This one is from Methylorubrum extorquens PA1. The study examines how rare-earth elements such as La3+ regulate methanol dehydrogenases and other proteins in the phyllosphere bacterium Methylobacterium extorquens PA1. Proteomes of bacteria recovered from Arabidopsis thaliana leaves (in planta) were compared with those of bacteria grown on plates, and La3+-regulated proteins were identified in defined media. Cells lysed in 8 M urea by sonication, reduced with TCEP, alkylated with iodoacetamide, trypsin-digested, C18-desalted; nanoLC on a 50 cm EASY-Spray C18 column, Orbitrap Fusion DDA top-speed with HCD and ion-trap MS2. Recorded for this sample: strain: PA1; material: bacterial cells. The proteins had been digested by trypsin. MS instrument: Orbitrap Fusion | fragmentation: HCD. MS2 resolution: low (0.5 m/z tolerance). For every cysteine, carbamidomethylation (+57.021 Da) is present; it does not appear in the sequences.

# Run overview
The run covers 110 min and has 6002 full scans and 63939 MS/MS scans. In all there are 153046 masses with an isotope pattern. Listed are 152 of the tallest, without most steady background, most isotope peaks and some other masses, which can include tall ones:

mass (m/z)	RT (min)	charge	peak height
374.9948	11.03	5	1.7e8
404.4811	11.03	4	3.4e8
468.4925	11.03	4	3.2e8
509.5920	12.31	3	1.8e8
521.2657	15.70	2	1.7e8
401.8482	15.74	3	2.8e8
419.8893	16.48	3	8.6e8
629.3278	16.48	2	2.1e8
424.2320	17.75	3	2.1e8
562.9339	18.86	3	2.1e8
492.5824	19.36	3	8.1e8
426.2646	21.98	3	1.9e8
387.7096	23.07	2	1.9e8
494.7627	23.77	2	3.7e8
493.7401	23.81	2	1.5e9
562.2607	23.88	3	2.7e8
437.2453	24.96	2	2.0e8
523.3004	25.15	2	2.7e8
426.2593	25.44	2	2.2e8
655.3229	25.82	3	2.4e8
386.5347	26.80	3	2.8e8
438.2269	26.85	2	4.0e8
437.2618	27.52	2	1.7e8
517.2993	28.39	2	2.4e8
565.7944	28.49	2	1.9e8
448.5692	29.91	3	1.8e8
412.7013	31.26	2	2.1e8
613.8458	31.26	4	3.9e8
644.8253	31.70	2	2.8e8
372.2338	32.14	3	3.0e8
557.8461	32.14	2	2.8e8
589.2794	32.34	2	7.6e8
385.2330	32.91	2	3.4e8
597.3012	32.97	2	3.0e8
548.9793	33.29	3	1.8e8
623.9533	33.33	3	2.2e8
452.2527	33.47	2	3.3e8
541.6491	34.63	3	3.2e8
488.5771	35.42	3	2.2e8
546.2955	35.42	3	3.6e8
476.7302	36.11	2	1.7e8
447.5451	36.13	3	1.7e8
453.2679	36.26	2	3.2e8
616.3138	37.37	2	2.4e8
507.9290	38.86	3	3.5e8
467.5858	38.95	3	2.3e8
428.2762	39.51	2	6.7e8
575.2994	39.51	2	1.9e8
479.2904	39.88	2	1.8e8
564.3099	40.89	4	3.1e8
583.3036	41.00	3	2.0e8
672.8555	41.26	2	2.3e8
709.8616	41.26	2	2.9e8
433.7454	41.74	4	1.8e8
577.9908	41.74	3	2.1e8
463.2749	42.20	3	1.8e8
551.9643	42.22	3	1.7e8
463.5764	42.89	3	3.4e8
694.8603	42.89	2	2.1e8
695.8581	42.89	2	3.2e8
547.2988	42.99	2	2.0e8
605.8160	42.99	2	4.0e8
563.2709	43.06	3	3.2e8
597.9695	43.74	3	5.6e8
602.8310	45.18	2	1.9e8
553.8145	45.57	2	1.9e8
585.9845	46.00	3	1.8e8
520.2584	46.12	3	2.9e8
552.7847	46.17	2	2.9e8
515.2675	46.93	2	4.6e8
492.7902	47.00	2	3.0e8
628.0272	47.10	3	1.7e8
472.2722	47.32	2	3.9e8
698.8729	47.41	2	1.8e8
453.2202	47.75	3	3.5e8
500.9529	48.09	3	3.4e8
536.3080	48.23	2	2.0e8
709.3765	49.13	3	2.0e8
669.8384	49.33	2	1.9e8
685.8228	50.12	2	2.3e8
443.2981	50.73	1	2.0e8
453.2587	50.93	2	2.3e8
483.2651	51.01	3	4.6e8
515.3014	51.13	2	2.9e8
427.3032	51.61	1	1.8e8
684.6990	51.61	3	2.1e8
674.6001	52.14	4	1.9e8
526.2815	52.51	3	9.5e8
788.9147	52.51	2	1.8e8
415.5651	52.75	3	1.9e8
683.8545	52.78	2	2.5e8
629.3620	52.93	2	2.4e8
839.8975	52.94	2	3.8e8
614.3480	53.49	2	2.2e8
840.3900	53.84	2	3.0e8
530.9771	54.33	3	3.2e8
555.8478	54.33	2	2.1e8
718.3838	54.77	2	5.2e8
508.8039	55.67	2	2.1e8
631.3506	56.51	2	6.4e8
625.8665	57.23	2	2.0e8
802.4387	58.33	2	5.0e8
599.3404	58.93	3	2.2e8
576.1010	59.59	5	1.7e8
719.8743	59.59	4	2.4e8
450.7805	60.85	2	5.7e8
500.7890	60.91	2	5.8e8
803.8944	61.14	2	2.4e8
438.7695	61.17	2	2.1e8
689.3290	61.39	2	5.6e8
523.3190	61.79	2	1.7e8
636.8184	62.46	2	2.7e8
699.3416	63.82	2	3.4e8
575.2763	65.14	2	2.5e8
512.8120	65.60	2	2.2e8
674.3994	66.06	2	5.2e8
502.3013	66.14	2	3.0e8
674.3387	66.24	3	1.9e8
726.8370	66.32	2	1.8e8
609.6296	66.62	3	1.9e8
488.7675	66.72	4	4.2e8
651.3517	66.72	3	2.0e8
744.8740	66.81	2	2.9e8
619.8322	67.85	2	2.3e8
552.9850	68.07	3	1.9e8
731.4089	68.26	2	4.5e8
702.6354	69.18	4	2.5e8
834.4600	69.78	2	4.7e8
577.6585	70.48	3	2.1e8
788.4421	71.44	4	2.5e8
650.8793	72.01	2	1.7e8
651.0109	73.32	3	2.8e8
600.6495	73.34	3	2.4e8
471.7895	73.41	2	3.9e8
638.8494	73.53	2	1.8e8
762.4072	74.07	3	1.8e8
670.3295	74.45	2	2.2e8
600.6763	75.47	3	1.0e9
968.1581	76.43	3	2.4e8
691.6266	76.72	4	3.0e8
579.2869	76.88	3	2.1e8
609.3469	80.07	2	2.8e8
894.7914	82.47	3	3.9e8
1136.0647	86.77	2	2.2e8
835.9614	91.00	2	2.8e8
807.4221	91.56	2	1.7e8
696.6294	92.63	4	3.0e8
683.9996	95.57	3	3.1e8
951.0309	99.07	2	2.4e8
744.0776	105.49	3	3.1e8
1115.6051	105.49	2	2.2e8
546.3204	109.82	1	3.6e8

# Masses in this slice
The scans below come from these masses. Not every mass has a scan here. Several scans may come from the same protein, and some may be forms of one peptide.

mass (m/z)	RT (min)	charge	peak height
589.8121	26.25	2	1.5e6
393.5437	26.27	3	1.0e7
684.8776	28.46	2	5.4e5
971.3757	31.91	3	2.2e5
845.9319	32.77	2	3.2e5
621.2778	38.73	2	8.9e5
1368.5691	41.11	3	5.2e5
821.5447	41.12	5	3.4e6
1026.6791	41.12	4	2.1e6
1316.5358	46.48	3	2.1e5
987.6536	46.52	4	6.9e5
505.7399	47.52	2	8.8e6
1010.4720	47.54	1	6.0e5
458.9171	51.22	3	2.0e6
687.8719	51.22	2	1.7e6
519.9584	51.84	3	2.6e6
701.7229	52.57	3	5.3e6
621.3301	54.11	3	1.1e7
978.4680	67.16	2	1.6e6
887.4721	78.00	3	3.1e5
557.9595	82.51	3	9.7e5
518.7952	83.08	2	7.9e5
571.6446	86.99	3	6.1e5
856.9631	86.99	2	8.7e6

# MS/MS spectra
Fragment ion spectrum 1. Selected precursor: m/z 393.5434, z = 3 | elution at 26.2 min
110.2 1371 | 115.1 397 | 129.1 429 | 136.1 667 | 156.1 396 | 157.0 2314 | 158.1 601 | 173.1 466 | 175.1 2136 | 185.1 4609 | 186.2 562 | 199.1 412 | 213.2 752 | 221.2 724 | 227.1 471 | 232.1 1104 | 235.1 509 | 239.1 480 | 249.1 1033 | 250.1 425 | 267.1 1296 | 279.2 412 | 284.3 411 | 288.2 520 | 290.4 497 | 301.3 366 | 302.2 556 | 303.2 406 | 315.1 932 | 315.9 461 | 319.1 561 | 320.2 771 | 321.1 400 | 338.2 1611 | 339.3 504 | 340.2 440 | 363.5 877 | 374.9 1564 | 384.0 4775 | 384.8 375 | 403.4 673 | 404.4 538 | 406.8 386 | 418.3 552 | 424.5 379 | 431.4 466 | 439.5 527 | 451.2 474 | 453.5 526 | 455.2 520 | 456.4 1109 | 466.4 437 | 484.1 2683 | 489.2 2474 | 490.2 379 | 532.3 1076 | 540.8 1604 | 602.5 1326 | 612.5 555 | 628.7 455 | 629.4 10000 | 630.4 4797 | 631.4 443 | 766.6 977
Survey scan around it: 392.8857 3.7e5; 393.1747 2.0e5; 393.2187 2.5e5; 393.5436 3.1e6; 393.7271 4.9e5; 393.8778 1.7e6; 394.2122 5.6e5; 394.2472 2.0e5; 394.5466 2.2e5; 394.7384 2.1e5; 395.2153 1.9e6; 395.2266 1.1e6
Likeliest peptide: VLAEHPEIDR
Certainty: very high
Not ruled out: nothing close
Fragment annotation:
175.1,y1
403.4,y3
532.3,y4
629.4,y5
766.6,y6
384.0,y6++
484.1,y8++
213.2,b2
284.3,b3
374.9,y6-H2O++
185.1,a2
315.1,y5++ or b6-H2O++
110.2,H immonium
630.4,y5 13C

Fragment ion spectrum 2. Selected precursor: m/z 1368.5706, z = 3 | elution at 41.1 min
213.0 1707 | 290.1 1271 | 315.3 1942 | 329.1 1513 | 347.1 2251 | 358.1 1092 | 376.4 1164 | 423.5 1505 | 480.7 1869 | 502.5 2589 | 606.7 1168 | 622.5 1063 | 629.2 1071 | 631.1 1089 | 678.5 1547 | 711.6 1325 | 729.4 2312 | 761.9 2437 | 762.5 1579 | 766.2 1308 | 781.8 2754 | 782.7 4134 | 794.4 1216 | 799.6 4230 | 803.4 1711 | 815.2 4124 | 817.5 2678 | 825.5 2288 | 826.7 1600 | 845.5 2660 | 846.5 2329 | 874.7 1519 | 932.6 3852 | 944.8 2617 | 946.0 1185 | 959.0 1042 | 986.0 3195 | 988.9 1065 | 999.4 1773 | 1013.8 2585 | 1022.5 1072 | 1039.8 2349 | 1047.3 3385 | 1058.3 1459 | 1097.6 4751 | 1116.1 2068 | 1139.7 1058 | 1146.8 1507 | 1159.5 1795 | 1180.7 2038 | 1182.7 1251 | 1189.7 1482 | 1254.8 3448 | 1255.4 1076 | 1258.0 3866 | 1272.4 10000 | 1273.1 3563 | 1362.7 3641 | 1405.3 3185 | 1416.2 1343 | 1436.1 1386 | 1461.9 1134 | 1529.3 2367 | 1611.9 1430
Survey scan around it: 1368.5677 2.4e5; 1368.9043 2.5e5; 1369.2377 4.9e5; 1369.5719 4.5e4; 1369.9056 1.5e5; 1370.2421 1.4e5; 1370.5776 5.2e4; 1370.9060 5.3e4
Likeliest peptide: RGDFYAAGTPRPASDETREDEADAHEPDDGDEEPDAAE
Certainty: high
Not ruled out: nothing close
Fragment annotation:
290.1,y3
502.5,y5
932.6,y9
1047.3,y10
1039.8,b19++
1254.8,b23++
1529.3,b28++
622.5,b5-NH3
1362.7,precursor-H2O+++

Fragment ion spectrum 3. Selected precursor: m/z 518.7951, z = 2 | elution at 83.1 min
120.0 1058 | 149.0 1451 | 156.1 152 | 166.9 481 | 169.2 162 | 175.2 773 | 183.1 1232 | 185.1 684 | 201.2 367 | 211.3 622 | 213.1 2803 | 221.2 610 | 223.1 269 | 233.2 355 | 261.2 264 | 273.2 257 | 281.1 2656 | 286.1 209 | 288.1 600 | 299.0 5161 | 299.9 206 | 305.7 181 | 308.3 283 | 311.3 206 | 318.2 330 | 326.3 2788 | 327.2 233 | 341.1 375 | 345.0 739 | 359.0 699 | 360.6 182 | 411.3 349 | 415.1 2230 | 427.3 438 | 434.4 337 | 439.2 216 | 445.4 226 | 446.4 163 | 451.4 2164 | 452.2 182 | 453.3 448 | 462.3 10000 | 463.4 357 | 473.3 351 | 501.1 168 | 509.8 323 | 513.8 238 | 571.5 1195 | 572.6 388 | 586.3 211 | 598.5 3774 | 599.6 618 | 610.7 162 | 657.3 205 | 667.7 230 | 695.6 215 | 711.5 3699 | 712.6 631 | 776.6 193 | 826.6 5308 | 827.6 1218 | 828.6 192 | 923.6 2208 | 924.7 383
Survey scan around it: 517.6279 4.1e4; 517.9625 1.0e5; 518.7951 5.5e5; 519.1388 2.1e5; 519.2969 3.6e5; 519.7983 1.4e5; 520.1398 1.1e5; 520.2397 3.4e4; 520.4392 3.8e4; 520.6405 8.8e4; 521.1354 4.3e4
Likeliest peptide: LPDLFYLR
Certainty: very high
Not ruled out: nothing close
Fragment annotation:
175.2,y1
451.4,y3
598.5,y4
711.5,y5
826.6,y6
923.6,y7
462.3,y7++
211.3,b2
326.3,b3
439.2,b4
586.3,b5
434.4,y3-NH3
308.3,b3-H2O
120.0,F immonium
452.2,y3 13C
599.6,y4 13C
712.6,y5 13C
827.6,y6 13C
924.7,y7 13C

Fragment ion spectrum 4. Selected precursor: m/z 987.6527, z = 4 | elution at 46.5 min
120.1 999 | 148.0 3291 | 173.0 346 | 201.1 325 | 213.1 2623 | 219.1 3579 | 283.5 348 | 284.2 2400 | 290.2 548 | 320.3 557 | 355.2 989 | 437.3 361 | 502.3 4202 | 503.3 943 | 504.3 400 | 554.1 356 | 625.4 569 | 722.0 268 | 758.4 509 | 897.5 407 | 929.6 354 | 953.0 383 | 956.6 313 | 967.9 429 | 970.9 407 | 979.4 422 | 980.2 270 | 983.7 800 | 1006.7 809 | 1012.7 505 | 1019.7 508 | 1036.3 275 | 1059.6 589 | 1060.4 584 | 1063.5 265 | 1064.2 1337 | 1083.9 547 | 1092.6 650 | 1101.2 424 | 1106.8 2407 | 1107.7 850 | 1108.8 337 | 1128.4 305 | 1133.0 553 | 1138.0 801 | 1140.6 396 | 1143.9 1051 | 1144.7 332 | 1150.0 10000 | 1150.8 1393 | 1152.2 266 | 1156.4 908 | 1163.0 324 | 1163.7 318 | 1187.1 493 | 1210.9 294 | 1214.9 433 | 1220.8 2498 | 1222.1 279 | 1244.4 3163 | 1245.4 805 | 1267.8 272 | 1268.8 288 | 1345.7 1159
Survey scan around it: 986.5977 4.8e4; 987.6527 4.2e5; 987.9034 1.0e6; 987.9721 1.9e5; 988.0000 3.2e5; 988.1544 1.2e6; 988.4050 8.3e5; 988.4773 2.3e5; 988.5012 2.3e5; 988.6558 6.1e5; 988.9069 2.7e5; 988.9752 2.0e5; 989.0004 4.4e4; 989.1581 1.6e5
Likeliest peptide: GDFYAAGTPRPASDETREDEADAHEPDDGDEEPDAAE
Certainty: very high
Not ruled out: nothing close
Fragment annotation:
148.0,y1
219.1,y2
290.2,y3
502.3,y5
956.6,y18++
1156.4,y21++
173.0,b2
320.3,b3
554.1,b5
625.4,b6
1036.3,b10
1106.8,b31+++
201.1,y2-H2O
120.1,F immonium
503.3,y5 13C

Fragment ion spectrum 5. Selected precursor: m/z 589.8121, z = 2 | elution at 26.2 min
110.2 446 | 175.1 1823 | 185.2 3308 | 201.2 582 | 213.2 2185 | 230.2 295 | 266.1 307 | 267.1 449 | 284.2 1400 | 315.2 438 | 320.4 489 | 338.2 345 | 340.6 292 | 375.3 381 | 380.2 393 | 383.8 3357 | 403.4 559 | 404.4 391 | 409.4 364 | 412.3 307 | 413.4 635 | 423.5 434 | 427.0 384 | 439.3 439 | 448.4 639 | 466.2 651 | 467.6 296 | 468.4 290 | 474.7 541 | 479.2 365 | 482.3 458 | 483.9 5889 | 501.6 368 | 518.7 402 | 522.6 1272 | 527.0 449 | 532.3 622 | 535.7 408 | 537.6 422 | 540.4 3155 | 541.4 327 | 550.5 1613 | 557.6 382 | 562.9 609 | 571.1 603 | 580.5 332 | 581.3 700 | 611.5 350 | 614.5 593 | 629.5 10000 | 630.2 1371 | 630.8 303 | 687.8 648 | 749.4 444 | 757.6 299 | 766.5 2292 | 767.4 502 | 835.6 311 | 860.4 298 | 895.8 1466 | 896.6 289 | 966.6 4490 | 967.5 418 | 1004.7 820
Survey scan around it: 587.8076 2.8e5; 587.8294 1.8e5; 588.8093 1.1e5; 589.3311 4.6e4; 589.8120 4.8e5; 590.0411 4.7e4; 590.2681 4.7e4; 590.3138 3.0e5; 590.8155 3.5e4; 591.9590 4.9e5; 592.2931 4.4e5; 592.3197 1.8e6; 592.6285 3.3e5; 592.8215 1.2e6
The same neutral mass as scan 1, at another charge and at about the same time. Shared peaks include scan 1's b2, b3, y1, y3, y5, y6, y6++ and y8++.
Likeliest peptide: VLAEHPEIDR
Certainty: very high
Not ruled out: nothing close
Fragment annotation:
175.1,y1
403.4,y3
629.5,y5
766.5,y6
383.8,y6++
895.8,y7
966.6,y8
483.9,y8++
540.4,y9++
213.2,b2
284.2,b3
413.4,b4
550.5,b5
1004.7,b9
611.5,y5-H2O
749.4,y6-NH3
185.2,a2
110.2,H immonium
767.4,y6 13C
896.6,y7 13C
967.5,y8 13C

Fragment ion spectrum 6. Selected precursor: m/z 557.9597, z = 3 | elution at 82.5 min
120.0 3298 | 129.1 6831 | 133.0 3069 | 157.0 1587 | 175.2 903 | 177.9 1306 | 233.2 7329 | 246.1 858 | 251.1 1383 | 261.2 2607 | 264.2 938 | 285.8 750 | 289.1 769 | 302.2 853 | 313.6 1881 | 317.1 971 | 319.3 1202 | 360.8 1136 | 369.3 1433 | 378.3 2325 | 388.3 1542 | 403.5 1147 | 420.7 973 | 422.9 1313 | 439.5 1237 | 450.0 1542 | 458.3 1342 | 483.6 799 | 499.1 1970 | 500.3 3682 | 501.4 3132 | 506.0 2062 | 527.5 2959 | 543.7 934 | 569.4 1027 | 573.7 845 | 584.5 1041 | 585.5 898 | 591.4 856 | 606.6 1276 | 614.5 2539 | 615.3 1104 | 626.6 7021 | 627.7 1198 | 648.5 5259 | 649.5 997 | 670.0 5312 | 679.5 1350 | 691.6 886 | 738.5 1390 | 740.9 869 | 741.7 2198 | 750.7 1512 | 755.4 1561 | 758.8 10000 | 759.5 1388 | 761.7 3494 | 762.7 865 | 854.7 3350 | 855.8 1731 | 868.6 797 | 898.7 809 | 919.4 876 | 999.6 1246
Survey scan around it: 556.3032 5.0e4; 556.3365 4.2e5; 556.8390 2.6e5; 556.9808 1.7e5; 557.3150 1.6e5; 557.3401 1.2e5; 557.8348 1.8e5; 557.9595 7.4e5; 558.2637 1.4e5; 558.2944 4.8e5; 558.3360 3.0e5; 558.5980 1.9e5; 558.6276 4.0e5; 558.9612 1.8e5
Likeliest peptide: GVCQDLTHIFLAAAR
Certainty: very high
Not ruled out: nothing close
Fragment annotation:
175.2,y1
246.1,y2
388.3,y4
501.4,y5
648.5,y6
761.7,y7
898.7,y8
450.0,y8++
999.6,y9
500.3,y9++
614.5,y11++
758.8,y13++
129.1,a2
289.1,a3
120.0,F immonium
649.5,y6 13C
762.7,y7 13C

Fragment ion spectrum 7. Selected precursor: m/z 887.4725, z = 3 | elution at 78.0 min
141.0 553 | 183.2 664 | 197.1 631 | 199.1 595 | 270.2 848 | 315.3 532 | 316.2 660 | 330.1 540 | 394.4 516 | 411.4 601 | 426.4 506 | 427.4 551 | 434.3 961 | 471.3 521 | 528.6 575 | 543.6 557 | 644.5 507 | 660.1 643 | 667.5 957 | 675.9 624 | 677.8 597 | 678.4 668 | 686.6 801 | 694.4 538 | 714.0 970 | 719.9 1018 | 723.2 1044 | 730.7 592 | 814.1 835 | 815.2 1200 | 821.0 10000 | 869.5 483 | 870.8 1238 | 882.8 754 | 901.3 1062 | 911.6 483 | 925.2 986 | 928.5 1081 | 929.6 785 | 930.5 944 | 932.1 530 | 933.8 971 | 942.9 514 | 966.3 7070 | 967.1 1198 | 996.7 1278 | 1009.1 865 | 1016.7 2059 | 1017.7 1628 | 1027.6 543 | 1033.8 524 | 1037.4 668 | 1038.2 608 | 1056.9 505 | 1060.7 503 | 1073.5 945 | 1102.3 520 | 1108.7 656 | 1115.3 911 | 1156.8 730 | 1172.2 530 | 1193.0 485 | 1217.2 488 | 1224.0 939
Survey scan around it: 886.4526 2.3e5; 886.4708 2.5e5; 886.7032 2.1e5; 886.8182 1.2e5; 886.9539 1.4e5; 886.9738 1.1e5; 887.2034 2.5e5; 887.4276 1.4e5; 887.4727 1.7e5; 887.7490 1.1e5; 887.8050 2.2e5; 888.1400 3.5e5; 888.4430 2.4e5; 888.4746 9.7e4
Likeliest peptide: not identified

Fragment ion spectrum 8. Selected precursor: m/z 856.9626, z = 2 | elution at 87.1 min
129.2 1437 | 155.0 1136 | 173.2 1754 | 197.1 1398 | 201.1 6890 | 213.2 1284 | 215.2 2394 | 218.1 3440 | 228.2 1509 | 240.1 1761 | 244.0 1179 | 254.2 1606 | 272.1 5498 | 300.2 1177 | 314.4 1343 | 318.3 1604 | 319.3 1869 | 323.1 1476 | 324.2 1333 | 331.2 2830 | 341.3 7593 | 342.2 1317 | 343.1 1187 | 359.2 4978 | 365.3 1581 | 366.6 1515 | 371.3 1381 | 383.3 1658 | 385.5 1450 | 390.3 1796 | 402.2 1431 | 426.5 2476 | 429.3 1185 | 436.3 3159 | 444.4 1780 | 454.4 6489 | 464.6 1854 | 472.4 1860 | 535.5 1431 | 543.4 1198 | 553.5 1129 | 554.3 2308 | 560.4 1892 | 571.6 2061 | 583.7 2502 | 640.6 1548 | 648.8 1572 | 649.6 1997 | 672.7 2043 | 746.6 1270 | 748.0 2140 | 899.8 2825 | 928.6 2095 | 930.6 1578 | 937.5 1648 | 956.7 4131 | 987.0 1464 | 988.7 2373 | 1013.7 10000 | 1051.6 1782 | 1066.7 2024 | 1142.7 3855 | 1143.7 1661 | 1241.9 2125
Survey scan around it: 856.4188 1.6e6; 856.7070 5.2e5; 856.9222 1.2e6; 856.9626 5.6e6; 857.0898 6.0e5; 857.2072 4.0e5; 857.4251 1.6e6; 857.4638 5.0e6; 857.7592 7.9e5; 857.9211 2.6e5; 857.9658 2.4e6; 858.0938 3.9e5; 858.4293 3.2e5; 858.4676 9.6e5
Likeliest peptide: SLASIVEGGPLEAVASGR
Certainty: very high
Not ruled out: nothing close
Fragment annotation:
319.3,y3
390.3,y4
560.4,y6
899.8,y9
956.7,y10
1013.7,y11
1142.7,y12
1241.9,y13
201.1,b2
272.1,b3
359.2,b4
472.4,b5
571.6,b6
215.2,y2-NH3
254.2,b3-H2O
341.3,b4-H2O
454.4,b5-H2O
553.5,b6-H2O
173.2,a2
331.2,a4
444.4,a5
543.4,y6-NH3 or a6
672.7,a7 or y7-NH3
1143.7,y12 13C

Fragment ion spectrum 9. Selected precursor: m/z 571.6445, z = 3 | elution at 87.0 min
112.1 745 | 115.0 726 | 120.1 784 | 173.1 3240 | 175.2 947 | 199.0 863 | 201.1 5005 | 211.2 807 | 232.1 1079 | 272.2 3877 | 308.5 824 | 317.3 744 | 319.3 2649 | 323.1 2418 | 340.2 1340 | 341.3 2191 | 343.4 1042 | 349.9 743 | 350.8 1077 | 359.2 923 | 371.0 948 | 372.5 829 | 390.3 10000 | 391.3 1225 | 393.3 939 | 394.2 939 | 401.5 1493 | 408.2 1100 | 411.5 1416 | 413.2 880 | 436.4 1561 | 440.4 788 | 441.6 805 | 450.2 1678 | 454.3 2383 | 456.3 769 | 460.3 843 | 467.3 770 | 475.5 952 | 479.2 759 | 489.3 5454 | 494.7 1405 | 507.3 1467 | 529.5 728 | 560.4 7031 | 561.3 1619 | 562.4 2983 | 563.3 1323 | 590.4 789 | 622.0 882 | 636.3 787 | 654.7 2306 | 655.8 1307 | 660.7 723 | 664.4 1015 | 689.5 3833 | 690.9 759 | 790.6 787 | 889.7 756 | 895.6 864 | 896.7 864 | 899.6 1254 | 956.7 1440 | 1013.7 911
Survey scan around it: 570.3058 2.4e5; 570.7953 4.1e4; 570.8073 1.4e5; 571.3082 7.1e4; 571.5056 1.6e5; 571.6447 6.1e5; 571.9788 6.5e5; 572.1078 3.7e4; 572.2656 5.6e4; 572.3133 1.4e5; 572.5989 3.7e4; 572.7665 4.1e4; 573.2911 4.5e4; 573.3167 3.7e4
The same neutral mass as scan 8, at another charge and at about the same time. The peaks in common include that scan's b3, b4, y3, y4, y6, y9, y10 and y11.
Likeliest peptide: SLASIVEGGPLEAVASGR
Certainty: very high
Not ruled out: nothing close
Fragment annotation:
175.2,y1
232.1,y2
319.3,y3
390.3,y4
489.3,y5
560.4,y6
689.5,y7
899.6,y9
450.2,y9++
956.7,y10
1013.7,y11
507.3,y11++
201.1,b2
272.2,b3
359.2,b4
456.3,b10++
341.3,b4-H2O
454.3,b5-H2O
391.3,y4 13C
561.3,y6 13C

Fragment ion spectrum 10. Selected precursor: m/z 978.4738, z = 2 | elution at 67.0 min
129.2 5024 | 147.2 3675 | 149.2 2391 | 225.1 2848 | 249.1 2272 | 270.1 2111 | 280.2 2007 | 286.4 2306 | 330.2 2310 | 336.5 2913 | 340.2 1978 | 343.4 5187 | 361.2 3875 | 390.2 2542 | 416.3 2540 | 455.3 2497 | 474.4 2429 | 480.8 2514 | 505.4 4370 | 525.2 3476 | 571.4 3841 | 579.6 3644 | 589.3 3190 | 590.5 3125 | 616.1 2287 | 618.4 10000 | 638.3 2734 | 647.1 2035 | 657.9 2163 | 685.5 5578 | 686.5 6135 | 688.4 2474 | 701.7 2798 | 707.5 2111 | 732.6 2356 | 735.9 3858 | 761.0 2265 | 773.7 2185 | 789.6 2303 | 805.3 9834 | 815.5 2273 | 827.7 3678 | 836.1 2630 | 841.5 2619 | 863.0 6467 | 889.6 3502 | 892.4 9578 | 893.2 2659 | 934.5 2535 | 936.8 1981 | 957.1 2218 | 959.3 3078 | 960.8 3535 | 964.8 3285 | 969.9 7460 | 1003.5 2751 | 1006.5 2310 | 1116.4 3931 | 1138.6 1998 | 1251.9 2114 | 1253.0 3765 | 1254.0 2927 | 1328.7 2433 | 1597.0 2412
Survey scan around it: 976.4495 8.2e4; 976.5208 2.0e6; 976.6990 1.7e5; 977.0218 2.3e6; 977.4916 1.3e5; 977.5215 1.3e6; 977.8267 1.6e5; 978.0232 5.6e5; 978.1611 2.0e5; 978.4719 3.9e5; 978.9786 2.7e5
Likeliest peptide: MTDLQAEYDRVSGELTK
Certainty: high
Not ruled out: nothing close
Fragment annotation:
147.2,y1
361.2,y3
889.6,y8
805.3,y14++
589.3,b5
129.2,y1-H2O
330.2,b3-H2O
934.5,b8-H2O
789.6,b7 or b14-H2O++
969.9,precursor-H2O++

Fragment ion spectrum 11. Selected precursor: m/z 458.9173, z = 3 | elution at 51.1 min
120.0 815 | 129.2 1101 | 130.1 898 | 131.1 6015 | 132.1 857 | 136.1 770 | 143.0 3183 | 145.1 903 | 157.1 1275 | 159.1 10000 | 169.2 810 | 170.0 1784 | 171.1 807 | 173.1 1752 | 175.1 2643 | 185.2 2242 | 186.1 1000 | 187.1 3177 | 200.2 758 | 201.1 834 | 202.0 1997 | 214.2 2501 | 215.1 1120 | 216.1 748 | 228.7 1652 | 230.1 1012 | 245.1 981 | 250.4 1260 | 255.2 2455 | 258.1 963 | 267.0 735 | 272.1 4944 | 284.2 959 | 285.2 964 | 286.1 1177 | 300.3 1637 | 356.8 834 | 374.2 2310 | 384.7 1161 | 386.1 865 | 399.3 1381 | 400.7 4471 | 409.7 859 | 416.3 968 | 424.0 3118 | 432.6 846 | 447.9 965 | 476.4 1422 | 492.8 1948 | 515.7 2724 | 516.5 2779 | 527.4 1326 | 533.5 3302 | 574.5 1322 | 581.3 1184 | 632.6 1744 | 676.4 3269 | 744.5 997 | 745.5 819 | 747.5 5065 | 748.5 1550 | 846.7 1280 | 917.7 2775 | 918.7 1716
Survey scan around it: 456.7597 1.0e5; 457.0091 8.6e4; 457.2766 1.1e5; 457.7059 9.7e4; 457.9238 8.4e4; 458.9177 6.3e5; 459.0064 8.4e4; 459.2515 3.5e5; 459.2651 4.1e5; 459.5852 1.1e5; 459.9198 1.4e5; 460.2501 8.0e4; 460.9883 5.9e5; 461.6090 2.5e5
Likeliest peptide: SAWIAVDVTKER
Certainty: very high
Not ruled out: nothing close
Fragment annotation:
175.1,y1
432.6,y3
533.5,y4
267.0,y4++
632.6,y5
747.5,y6
374.2,y6++
846.7,y7
424.0,y7++
917.7,y8
131.1,a2
748.5,y6 13C
918.7,y8 13C

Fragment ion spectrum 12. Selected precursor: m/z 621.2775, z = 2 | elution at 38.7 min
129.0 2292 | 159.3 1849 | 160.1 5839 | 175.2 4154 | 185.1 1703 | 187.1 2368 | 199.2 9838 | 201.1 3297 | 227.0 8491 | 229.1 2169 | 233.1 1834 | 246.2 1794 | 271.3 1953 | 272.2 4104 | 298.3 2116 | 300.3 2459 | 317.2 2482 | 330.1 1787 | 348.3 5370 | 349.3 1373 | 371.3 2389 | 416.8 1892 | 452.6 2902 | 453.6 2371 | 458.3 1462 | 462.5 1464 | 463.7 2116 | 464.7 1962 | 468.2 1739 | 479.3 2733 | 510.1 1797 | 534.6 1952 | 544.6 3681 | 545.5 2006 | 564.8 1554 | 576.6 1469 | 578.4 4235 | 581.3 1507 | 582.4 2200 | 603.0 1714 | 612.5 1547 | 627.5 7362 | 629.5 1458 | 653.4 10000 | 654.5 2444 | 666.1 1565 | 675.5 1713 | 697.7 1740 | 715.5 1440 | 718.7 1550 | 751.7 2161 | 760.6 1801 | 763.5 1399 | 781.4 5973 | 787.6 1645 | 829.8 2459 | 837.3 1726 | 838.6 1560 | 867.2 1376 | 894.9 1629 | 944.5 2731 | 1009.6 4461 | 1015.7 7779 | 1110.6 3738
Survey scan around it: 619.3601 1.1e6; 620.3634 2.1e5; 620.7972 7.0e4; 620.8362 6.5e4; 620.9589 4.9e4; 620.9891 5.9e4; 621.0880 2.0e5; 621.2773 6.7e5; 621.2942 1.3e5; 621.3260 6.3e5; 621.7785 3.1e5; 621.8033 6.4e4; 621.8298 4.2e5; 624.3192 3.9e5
Likeliest peptide: MTDLQAEYDR
Certainty: very high
Not ruled out: nothing close
Fragment annotation:
175.2,y1
582.4,y4
653.4,y5
781.4,y6
1009.6,y8
1110.6,y9
233.1,b2
348.3,b3
763.5,y6-H2O
330.1,b3-H2O
612.5,precursor-H2O++
654.5,y5 13C

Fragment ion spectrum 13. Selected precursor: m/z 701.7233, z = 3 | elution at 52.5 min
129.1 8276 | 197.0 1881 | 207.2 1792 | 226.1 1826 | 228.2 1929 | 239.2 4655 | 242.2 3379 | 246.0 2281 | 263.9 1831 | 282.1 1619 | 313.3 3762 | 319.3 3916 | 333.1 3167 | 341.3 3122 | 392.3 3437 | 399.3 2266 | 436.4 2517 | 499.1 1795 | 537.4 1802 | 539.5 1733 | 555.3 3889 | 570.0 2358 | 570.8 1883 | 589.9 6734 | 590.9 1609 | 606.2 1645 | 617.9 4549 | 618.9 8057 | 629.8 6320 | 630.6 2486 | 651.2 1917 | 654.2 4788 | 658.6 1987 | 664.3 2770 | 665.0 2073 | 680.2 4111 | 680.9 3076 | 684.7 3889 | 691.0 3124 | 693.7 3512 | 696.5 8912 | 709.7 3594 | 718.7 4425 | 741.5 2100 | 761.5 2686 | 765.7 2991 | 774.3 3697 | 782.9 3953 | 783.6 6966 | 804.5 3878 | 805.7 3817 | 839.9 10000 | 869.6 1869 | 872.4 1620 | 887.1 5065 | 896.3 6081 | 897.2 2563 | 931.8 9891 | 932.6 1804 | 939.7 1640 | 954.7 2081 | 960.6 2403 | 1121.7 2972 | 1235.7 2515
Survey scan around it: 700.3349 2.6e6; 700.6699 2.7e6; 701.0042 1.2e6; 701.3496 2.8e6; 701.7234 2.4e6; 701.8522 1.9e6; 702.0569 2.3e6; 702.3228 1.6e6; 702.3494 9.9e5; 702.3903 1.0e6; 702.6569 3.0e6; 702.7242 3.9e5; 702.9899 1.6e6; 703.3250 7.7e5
Likeliest peptide: LKALLEEAGPQGLSHAEIAR
Certainty: very high
Not ruled out: nothing close
Fragment annotation:
246.0,y2
696.5,y6
392.3,y7++
589.9,y11++
1235.7,y12
654.2,y13++
436.4,y13+++
718.7,y14++
782.9,y15++
839.9,y16++
931.8,y18++
664.3,y19+++
242.2,b2
313.3,b3
539.5,b5
399.3,b7++
228.2,y2-H2O
341.3,y3-H2O
896.3,y8 or y17++

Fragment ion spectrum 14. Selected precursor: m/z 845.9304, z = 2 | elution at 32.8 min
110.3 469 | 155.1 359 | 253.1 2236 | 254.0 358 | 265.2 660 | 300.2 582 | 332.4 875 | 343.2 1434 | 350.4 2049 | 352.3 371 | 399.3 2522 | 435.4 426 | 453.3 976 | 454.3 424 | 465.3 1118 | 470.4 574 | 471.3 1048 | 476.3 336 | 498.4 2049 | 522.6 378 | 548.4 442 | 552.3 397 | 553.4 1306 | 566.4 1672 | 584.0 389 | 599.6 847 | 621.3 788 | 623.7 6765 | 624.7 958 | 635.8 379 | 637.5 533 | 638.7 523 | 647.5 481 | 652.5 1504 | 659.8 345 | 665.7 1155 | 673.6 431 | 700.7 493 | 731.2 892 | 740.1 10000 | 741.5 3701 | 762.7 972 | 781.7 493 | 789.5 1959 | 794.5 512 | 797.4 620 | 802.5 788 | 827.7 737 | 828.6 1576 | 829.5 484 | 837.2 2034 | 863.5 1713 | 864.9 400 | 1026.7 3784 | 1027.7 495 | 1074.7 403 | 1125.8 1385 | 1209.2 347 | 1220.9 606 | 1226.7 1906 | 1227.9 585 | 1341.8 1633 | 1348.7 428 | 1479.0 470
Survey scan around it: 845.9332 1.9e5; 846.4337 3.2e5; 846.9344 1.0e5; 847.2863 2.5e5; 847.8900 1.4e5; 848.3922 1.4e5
Likeliest peptide: IVHDTVYTYQQPAR
Certainty: very high
Not ruled out: nothing close
Fragment annotation:
343.2,y3
471.3,y4
599.6,y5
762.7,y6
863.5,y7
1026.7,y8
1125.8,y9
1226.7,y10
1341.8,y11
1479.0,y12
740.1,y12++
789.5,y13++
350.4,b3
465.3,b4
566.4,b5
665.7,b6
828.6,b7
1220.9,b10
1348.7,b11
453.3,y4-H2O
731.2,y12-H2O++
332.4,b3-H2O
548.4,b5-H2O
647.5,b6-H2O
1074.7,b9-H2O
637.5,a6
837.2,precursor-H2O++
110.3,H immonium
829.5,b7 13C
1027.7,y8 13C
1227.9,y10 13C

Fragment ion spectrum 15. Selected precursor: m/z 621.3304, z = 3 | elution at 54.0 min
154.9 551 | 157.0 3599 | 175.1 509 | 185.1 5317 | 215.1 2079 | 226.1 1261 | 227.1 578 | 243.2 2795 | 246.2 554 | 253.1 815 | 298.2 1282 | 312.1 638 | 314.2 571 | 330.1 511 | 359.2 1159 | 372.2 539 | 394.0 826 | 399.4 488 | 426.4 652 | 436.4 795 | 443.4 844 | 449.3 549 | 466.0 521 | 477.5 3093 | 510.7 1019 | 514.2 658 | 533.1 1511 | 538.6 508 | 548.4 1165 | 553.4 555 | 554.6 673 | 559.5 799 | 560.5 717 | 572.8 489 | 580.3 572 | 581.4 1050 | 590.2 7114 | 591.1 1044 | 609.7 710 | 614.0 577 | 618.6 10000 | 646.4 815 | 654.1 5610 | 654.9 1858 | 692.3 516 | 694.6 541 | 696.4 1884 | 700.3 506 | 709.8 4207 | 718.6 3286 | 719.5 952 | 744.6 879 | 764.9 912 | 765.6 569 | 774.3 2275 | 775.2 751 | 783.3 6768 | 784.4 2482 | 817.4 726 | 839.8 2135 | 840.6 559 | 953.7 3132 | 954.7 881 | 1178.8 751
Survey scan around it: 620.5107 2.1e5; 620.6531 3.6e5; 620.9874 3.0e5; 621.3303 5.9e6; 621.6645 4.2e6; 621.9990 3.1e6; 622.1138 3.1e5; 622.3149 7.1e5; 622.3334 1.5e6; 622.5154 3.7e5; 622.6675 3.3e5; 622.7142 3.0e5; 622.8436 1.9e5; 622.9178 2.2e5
Compared with scan 13, this peptide measures about 241.18 Da lighter. Shared peaks include that scan's y2, y6, y11++, y13++, y14++ and y16++. Shifted by that mass: scan 13's b5 to 298.2 (b3 here).
Likeliest peptide: ALLEEAGPQGLSHAEIAR
Certainty: very high
Not ruled out: nothing close
Fragment annotation:
175.1,y1
246.2,y2
359.2,y3
696.4,y6
953.7,y9
477.5,y9++
590.2,y11++
618.6,y12++
654.1,y13++
718.6,y14++
839.8,y16++
185.1,b2
298.2,b3
157.0,a2 or y1-H2O
783.3,y7 or y15++
954.7,y9 13C

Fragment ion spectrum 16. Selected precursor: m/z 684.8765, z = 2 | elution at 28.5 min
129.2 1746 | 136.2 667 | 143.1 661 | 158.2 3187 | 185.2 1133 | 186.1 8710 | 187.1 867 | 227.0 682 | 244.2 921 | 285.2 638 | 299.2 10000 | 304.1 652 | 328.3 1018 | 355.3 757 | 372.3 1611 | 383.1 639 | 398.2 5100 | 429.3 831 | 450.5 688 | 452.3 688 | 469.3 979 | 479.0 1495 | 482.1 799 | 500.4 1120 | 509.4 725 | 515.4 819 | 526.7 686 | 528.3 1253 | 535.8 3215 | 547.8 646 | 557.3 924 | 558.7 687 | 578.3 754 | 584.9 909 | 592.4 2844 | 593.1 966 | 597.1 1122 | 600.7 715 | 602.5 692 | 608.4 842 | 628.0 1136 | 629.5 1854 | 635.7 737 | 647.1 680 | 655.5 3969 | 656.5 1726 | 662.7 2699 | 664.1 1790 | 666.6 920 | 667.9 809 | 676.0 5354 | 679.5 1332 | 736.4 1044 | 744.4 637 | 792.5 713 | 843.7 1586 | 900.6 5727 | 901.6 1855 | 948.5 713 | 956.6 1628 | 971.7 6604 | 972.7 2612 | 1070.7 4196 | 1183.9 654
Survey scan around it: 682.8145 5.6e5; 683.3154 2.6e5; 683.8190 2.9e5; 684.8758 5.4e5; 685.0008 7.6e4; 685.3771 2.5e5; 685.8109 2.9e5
Likeliest peptide: GAVAVAGAMPSPRGK
Certainty: very high
Not ruled out: nothing close
Fragment annotation:
843.7,y8
900.6,y9
971.7,y10
1070.7,y11
535.8,y11++
129.2,b2
299.2,b4
398.2,b5
469.3,b6
452.3,b6-NH3
509.4,b7-NH3
676.0,precursor-H2O++
901.6,y9 13C
972.7,y10 13C

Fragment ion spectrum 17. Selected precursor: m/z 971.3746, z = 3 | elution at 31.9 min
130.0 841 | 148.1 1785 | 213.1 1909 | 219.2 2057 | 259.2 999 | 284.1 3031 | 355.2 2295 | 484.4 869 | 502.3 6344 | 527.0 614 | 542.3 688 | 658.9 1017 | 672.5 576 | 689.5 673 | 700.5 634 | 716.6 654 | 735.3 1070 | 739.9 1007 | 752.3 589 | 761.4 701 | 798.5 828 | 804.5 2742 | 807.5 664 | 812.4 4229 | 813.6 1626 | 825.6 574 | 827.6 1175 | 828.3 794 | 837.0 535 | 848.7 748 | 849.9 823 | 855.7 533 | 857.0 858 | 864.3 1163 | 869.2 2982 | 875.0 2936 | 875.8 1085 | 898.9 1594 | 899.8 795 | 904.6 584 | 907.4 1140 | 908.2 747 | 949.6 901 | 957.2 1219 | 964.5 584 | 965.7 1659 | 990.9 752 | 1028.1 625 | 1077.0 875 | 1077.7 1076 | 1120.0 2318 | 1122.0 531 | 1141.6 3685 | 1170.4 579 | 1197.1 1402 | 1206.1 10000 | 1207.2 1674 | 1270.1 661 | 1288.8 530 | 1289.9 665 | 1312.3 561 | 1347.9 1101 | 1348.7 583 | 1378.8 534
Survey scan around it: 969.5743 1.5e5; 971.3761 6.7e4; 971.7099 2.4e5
Against scan 4, this peptide measures about 1035.48 Da lighter. Recurring here: that scan's y1, y2 and y5.
Likeliest peptide: PASDETREDEADAHEPDDGDEEPDAAE
Certainty: high
Not ruled out: nothing close
Fragment annotation:
148.1,y1
219.2,y2
502.3,y5
658.9,b12++
827.6,b15++
990.9,b18++
1077.0,b20++
1141.6,b21++
1206.1,b22++
804.5,b22+++
1312.3,b24++
1347.9,b25++
898.9,b25+++
1197.1,b22-H2O++
965.7,precursor-H2O+++

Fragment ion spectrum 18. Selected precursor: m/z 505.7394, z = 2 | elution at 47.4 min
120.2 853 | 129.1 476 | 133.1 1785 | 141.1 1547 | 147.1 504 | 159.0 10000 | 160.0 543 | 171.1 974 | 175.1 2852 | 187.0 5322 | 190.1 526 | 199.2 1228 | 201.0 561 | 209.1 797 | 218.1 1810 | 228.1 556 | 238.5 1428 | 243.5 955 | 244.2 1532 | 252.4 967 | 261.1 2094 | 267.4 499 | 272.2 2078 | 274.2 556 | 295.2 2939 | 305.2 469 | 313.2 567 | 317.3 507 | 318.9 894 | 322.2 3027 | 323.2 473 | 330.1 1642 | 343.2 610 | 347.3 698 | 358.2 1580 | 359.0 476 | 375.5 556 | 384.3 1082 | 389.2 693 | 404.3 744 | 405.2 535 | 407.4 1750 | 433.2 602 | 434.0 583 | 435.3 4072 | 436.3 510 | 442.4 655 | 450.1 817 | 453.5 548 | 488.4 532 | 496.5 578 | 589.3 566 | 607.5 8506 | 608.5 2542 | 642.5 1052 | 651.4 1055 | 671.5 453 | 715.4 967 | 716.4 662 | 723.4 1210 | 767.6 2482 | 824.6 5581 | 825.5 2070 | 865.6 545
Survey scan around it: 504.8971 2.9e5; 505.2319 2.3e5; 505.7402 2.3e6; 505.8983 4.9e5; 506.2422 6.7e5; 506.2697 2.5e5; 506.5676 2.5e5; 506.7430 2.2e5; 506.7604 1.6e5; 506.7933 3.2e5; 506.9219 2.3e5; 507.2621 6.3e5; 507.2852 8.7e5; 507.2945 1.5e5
Likeliest peptide: DAGCTALFR
Certainty: very high
Not ruled out: nothing close
Fragment annotation:
175.1,y1
322.2,y2
435.3,y3
607.5,y5
767.6,y6
384.3,y6++
824.6,y7
187.0,b2
244.2,b3
404.3,b4
305.2,y2-NH3
589.3,y5-H2O
159.0,a2
120.2,F immonium
436.3,y3 13C
608.5,y5 13C
825.5,y7 13C

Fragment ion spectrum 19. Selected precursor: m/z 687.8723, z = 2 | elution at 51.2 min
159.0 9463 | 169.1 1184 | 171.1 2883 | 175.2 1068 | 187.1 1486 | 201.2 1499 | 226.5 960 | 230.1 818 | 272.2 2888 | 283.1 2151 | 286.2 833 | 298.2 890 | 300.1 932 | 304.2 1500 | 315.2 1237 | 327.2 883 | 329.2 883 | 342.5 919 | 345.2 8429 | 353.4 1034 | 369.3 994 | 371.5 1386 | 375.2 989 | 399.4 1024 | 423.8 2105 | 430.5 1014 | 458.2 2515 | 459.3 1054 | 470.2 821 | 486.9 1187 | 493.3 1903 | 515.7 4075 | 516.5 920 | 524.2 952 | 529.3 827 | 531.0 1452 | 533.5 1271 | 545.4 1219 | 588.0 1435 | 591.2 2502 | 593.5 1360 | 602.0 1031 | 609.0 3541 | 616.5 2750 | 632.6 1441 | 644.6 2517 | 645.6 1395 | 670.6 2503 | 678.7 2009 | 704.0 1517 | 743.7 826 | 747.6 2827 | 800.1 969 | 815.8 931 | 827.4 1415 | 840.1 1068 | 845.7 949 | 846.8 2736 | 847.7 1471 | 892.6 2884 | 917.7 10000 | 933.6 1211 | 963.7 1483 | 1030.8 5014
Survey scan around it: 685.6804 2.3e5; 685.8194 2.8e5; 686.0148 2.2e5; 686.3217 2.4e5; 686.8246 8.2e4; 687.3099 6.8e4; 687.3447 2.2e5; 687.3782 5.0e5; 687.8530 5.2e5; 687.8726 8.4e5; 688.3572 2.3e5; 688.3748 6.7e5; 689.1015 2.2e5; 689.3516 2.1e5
The same neutral mass as scan 11, at another charge and at about the same time. Recurring here: that scan's y1, y4, y5, y6, y7++ and y8.
Likeliest peptide: SAWIAVDVTKER
Certainty: very high
Not ruled out: nothing close
Fragment annotation:
175.2,y1
304.2,y2
533.5,y4
632.6,y5
747.6,y6
423.8,y7++
917.7,y8
1030.8,y9
515.7,y9++
609.0,y10++
644.6,y11++
345.2,b3
458.2,b4
529.3,b5
743.7,b7
286.2,y2-H2O
327.2,b3-H2O
459.3,b4 13C

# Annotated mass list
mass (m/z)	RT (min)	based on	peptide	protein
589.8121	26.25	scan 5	VLAEHPEIDR	Uncharacterized protein (A0A1S1P321)
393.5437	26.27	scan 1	VLAEHPEIDR	Uncharacterized protein (A0A1S1P321)
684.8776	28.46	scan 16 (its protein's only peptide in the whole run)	GAVAVAGAMPSPRGK	Uncharacterized protein (A0A2N9AW14) (rests on one peptide)
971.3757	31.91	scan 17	PASDETREDEADAHEPDDGDEEPDAAE	Uncharacterized protein (A0A2N9AJ76)
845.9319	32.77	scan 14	IVHDTVYTYQQPAR	Transglutaminase (A0A1S1P161)
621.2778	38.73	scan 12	MTDLQAEYDR	Uncharacterized protein (A0A2N9AJ76)
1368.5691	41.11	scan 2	RGDFYAAGTPRPASDETREDEADAHEPDDGDEEPDAAE	Uncharacterized protein (A0A2N9AJ76)
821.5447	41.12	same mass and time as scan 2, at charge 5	RGDFYAAGTPRPASDETREDEADAHEPDDGDEEPDAAE	Uncharacterized protein (A0A2N9AJ76)
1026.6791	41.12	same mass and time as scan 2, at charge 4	RGDFYAAGTPRPASDETREDEADAHEPDDGDEEPDAAE	Uncharacterized protein (A0A2N9AJ76)
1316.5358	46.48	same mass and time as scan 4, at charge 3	GDFYAAGTPRPASDETREDEADAHEPDDGDEEPDAAE	Uncharacterized protein (A0A2N9AJ76)
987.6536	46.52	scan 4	GDFYAAGTPRPASDETREDEADAHEPDDGDEEPDAAE	Uncharacterized protein (A0A2N9AJ76)
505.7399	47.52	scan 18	DAGCTALFR	Uncharacterized protein (A0A1S1P321)
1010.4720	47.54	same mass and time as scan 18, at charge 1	DAGCTALFR	Uncharacterized protein (A0A1S1P321)
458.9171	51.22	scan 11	SAWIAVDVTKER	Uncharacterized protein (A0A1S1P321)
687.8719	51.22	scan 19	SAWIAVDVTKER	Uncharacterized protein (A0A1S1P321)
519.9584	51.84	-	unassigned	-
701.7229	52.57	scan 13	LKALLEEAGPQGLSHAEIAR	Uncharacterized protein (A0A2N9AJ76)
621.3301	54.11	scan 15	ALLEEAGPQGLSHAEIAR	Uncharacterized protein (A0A2N9AJ76)
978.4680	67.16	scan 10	MTDLQAEYDRVSGELTK	Uncharacterized protein (A0A2N9AJ76)
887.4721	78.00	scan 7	unassigned	-
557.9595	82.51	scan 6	GVCQDLTHIFLAAAR	Transglutaminase (A0A1S1P161)
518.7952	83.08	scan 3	LPDLFYLR	Transglutaminase (A0A1S1P161)
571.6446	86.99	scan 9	SLASIVEGGPLEAVASGR	Uncharacterized protein (A0A2N9AJ76)
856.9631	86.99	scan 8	SLASIVEGGPLEAVASGR	Uncharacterized protein (A0A2N9AJ76)

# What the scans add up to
- Scans 1, 5, 11, 18 and 19: 3 peptides of Uncharacterized protein (BK022_05800, A0A1S1P321, Methylorubrum extorquens). These scans cover residues 10-21, 56-65 and 74-82 of its 90 residues.
- Scans 2, 4, 8, 9, 10, 12, 13, 15 and 17: 8 peptides of Uncharacterized protein (TK0001_0789, A0A2N9AJ76, Methylorubrum extorquens). These scans cover residues 18-34, 41-58, 91-110 and 136-173 of its 173 residues.
- Scans 3, 6 and 14: 3 peptides of Transglutaminase (BK022_10310, A0A1S1P161, Methylorubrum extorquens). These scans cover residues 5-18, 96-103 and 166-180 of its 286 residues.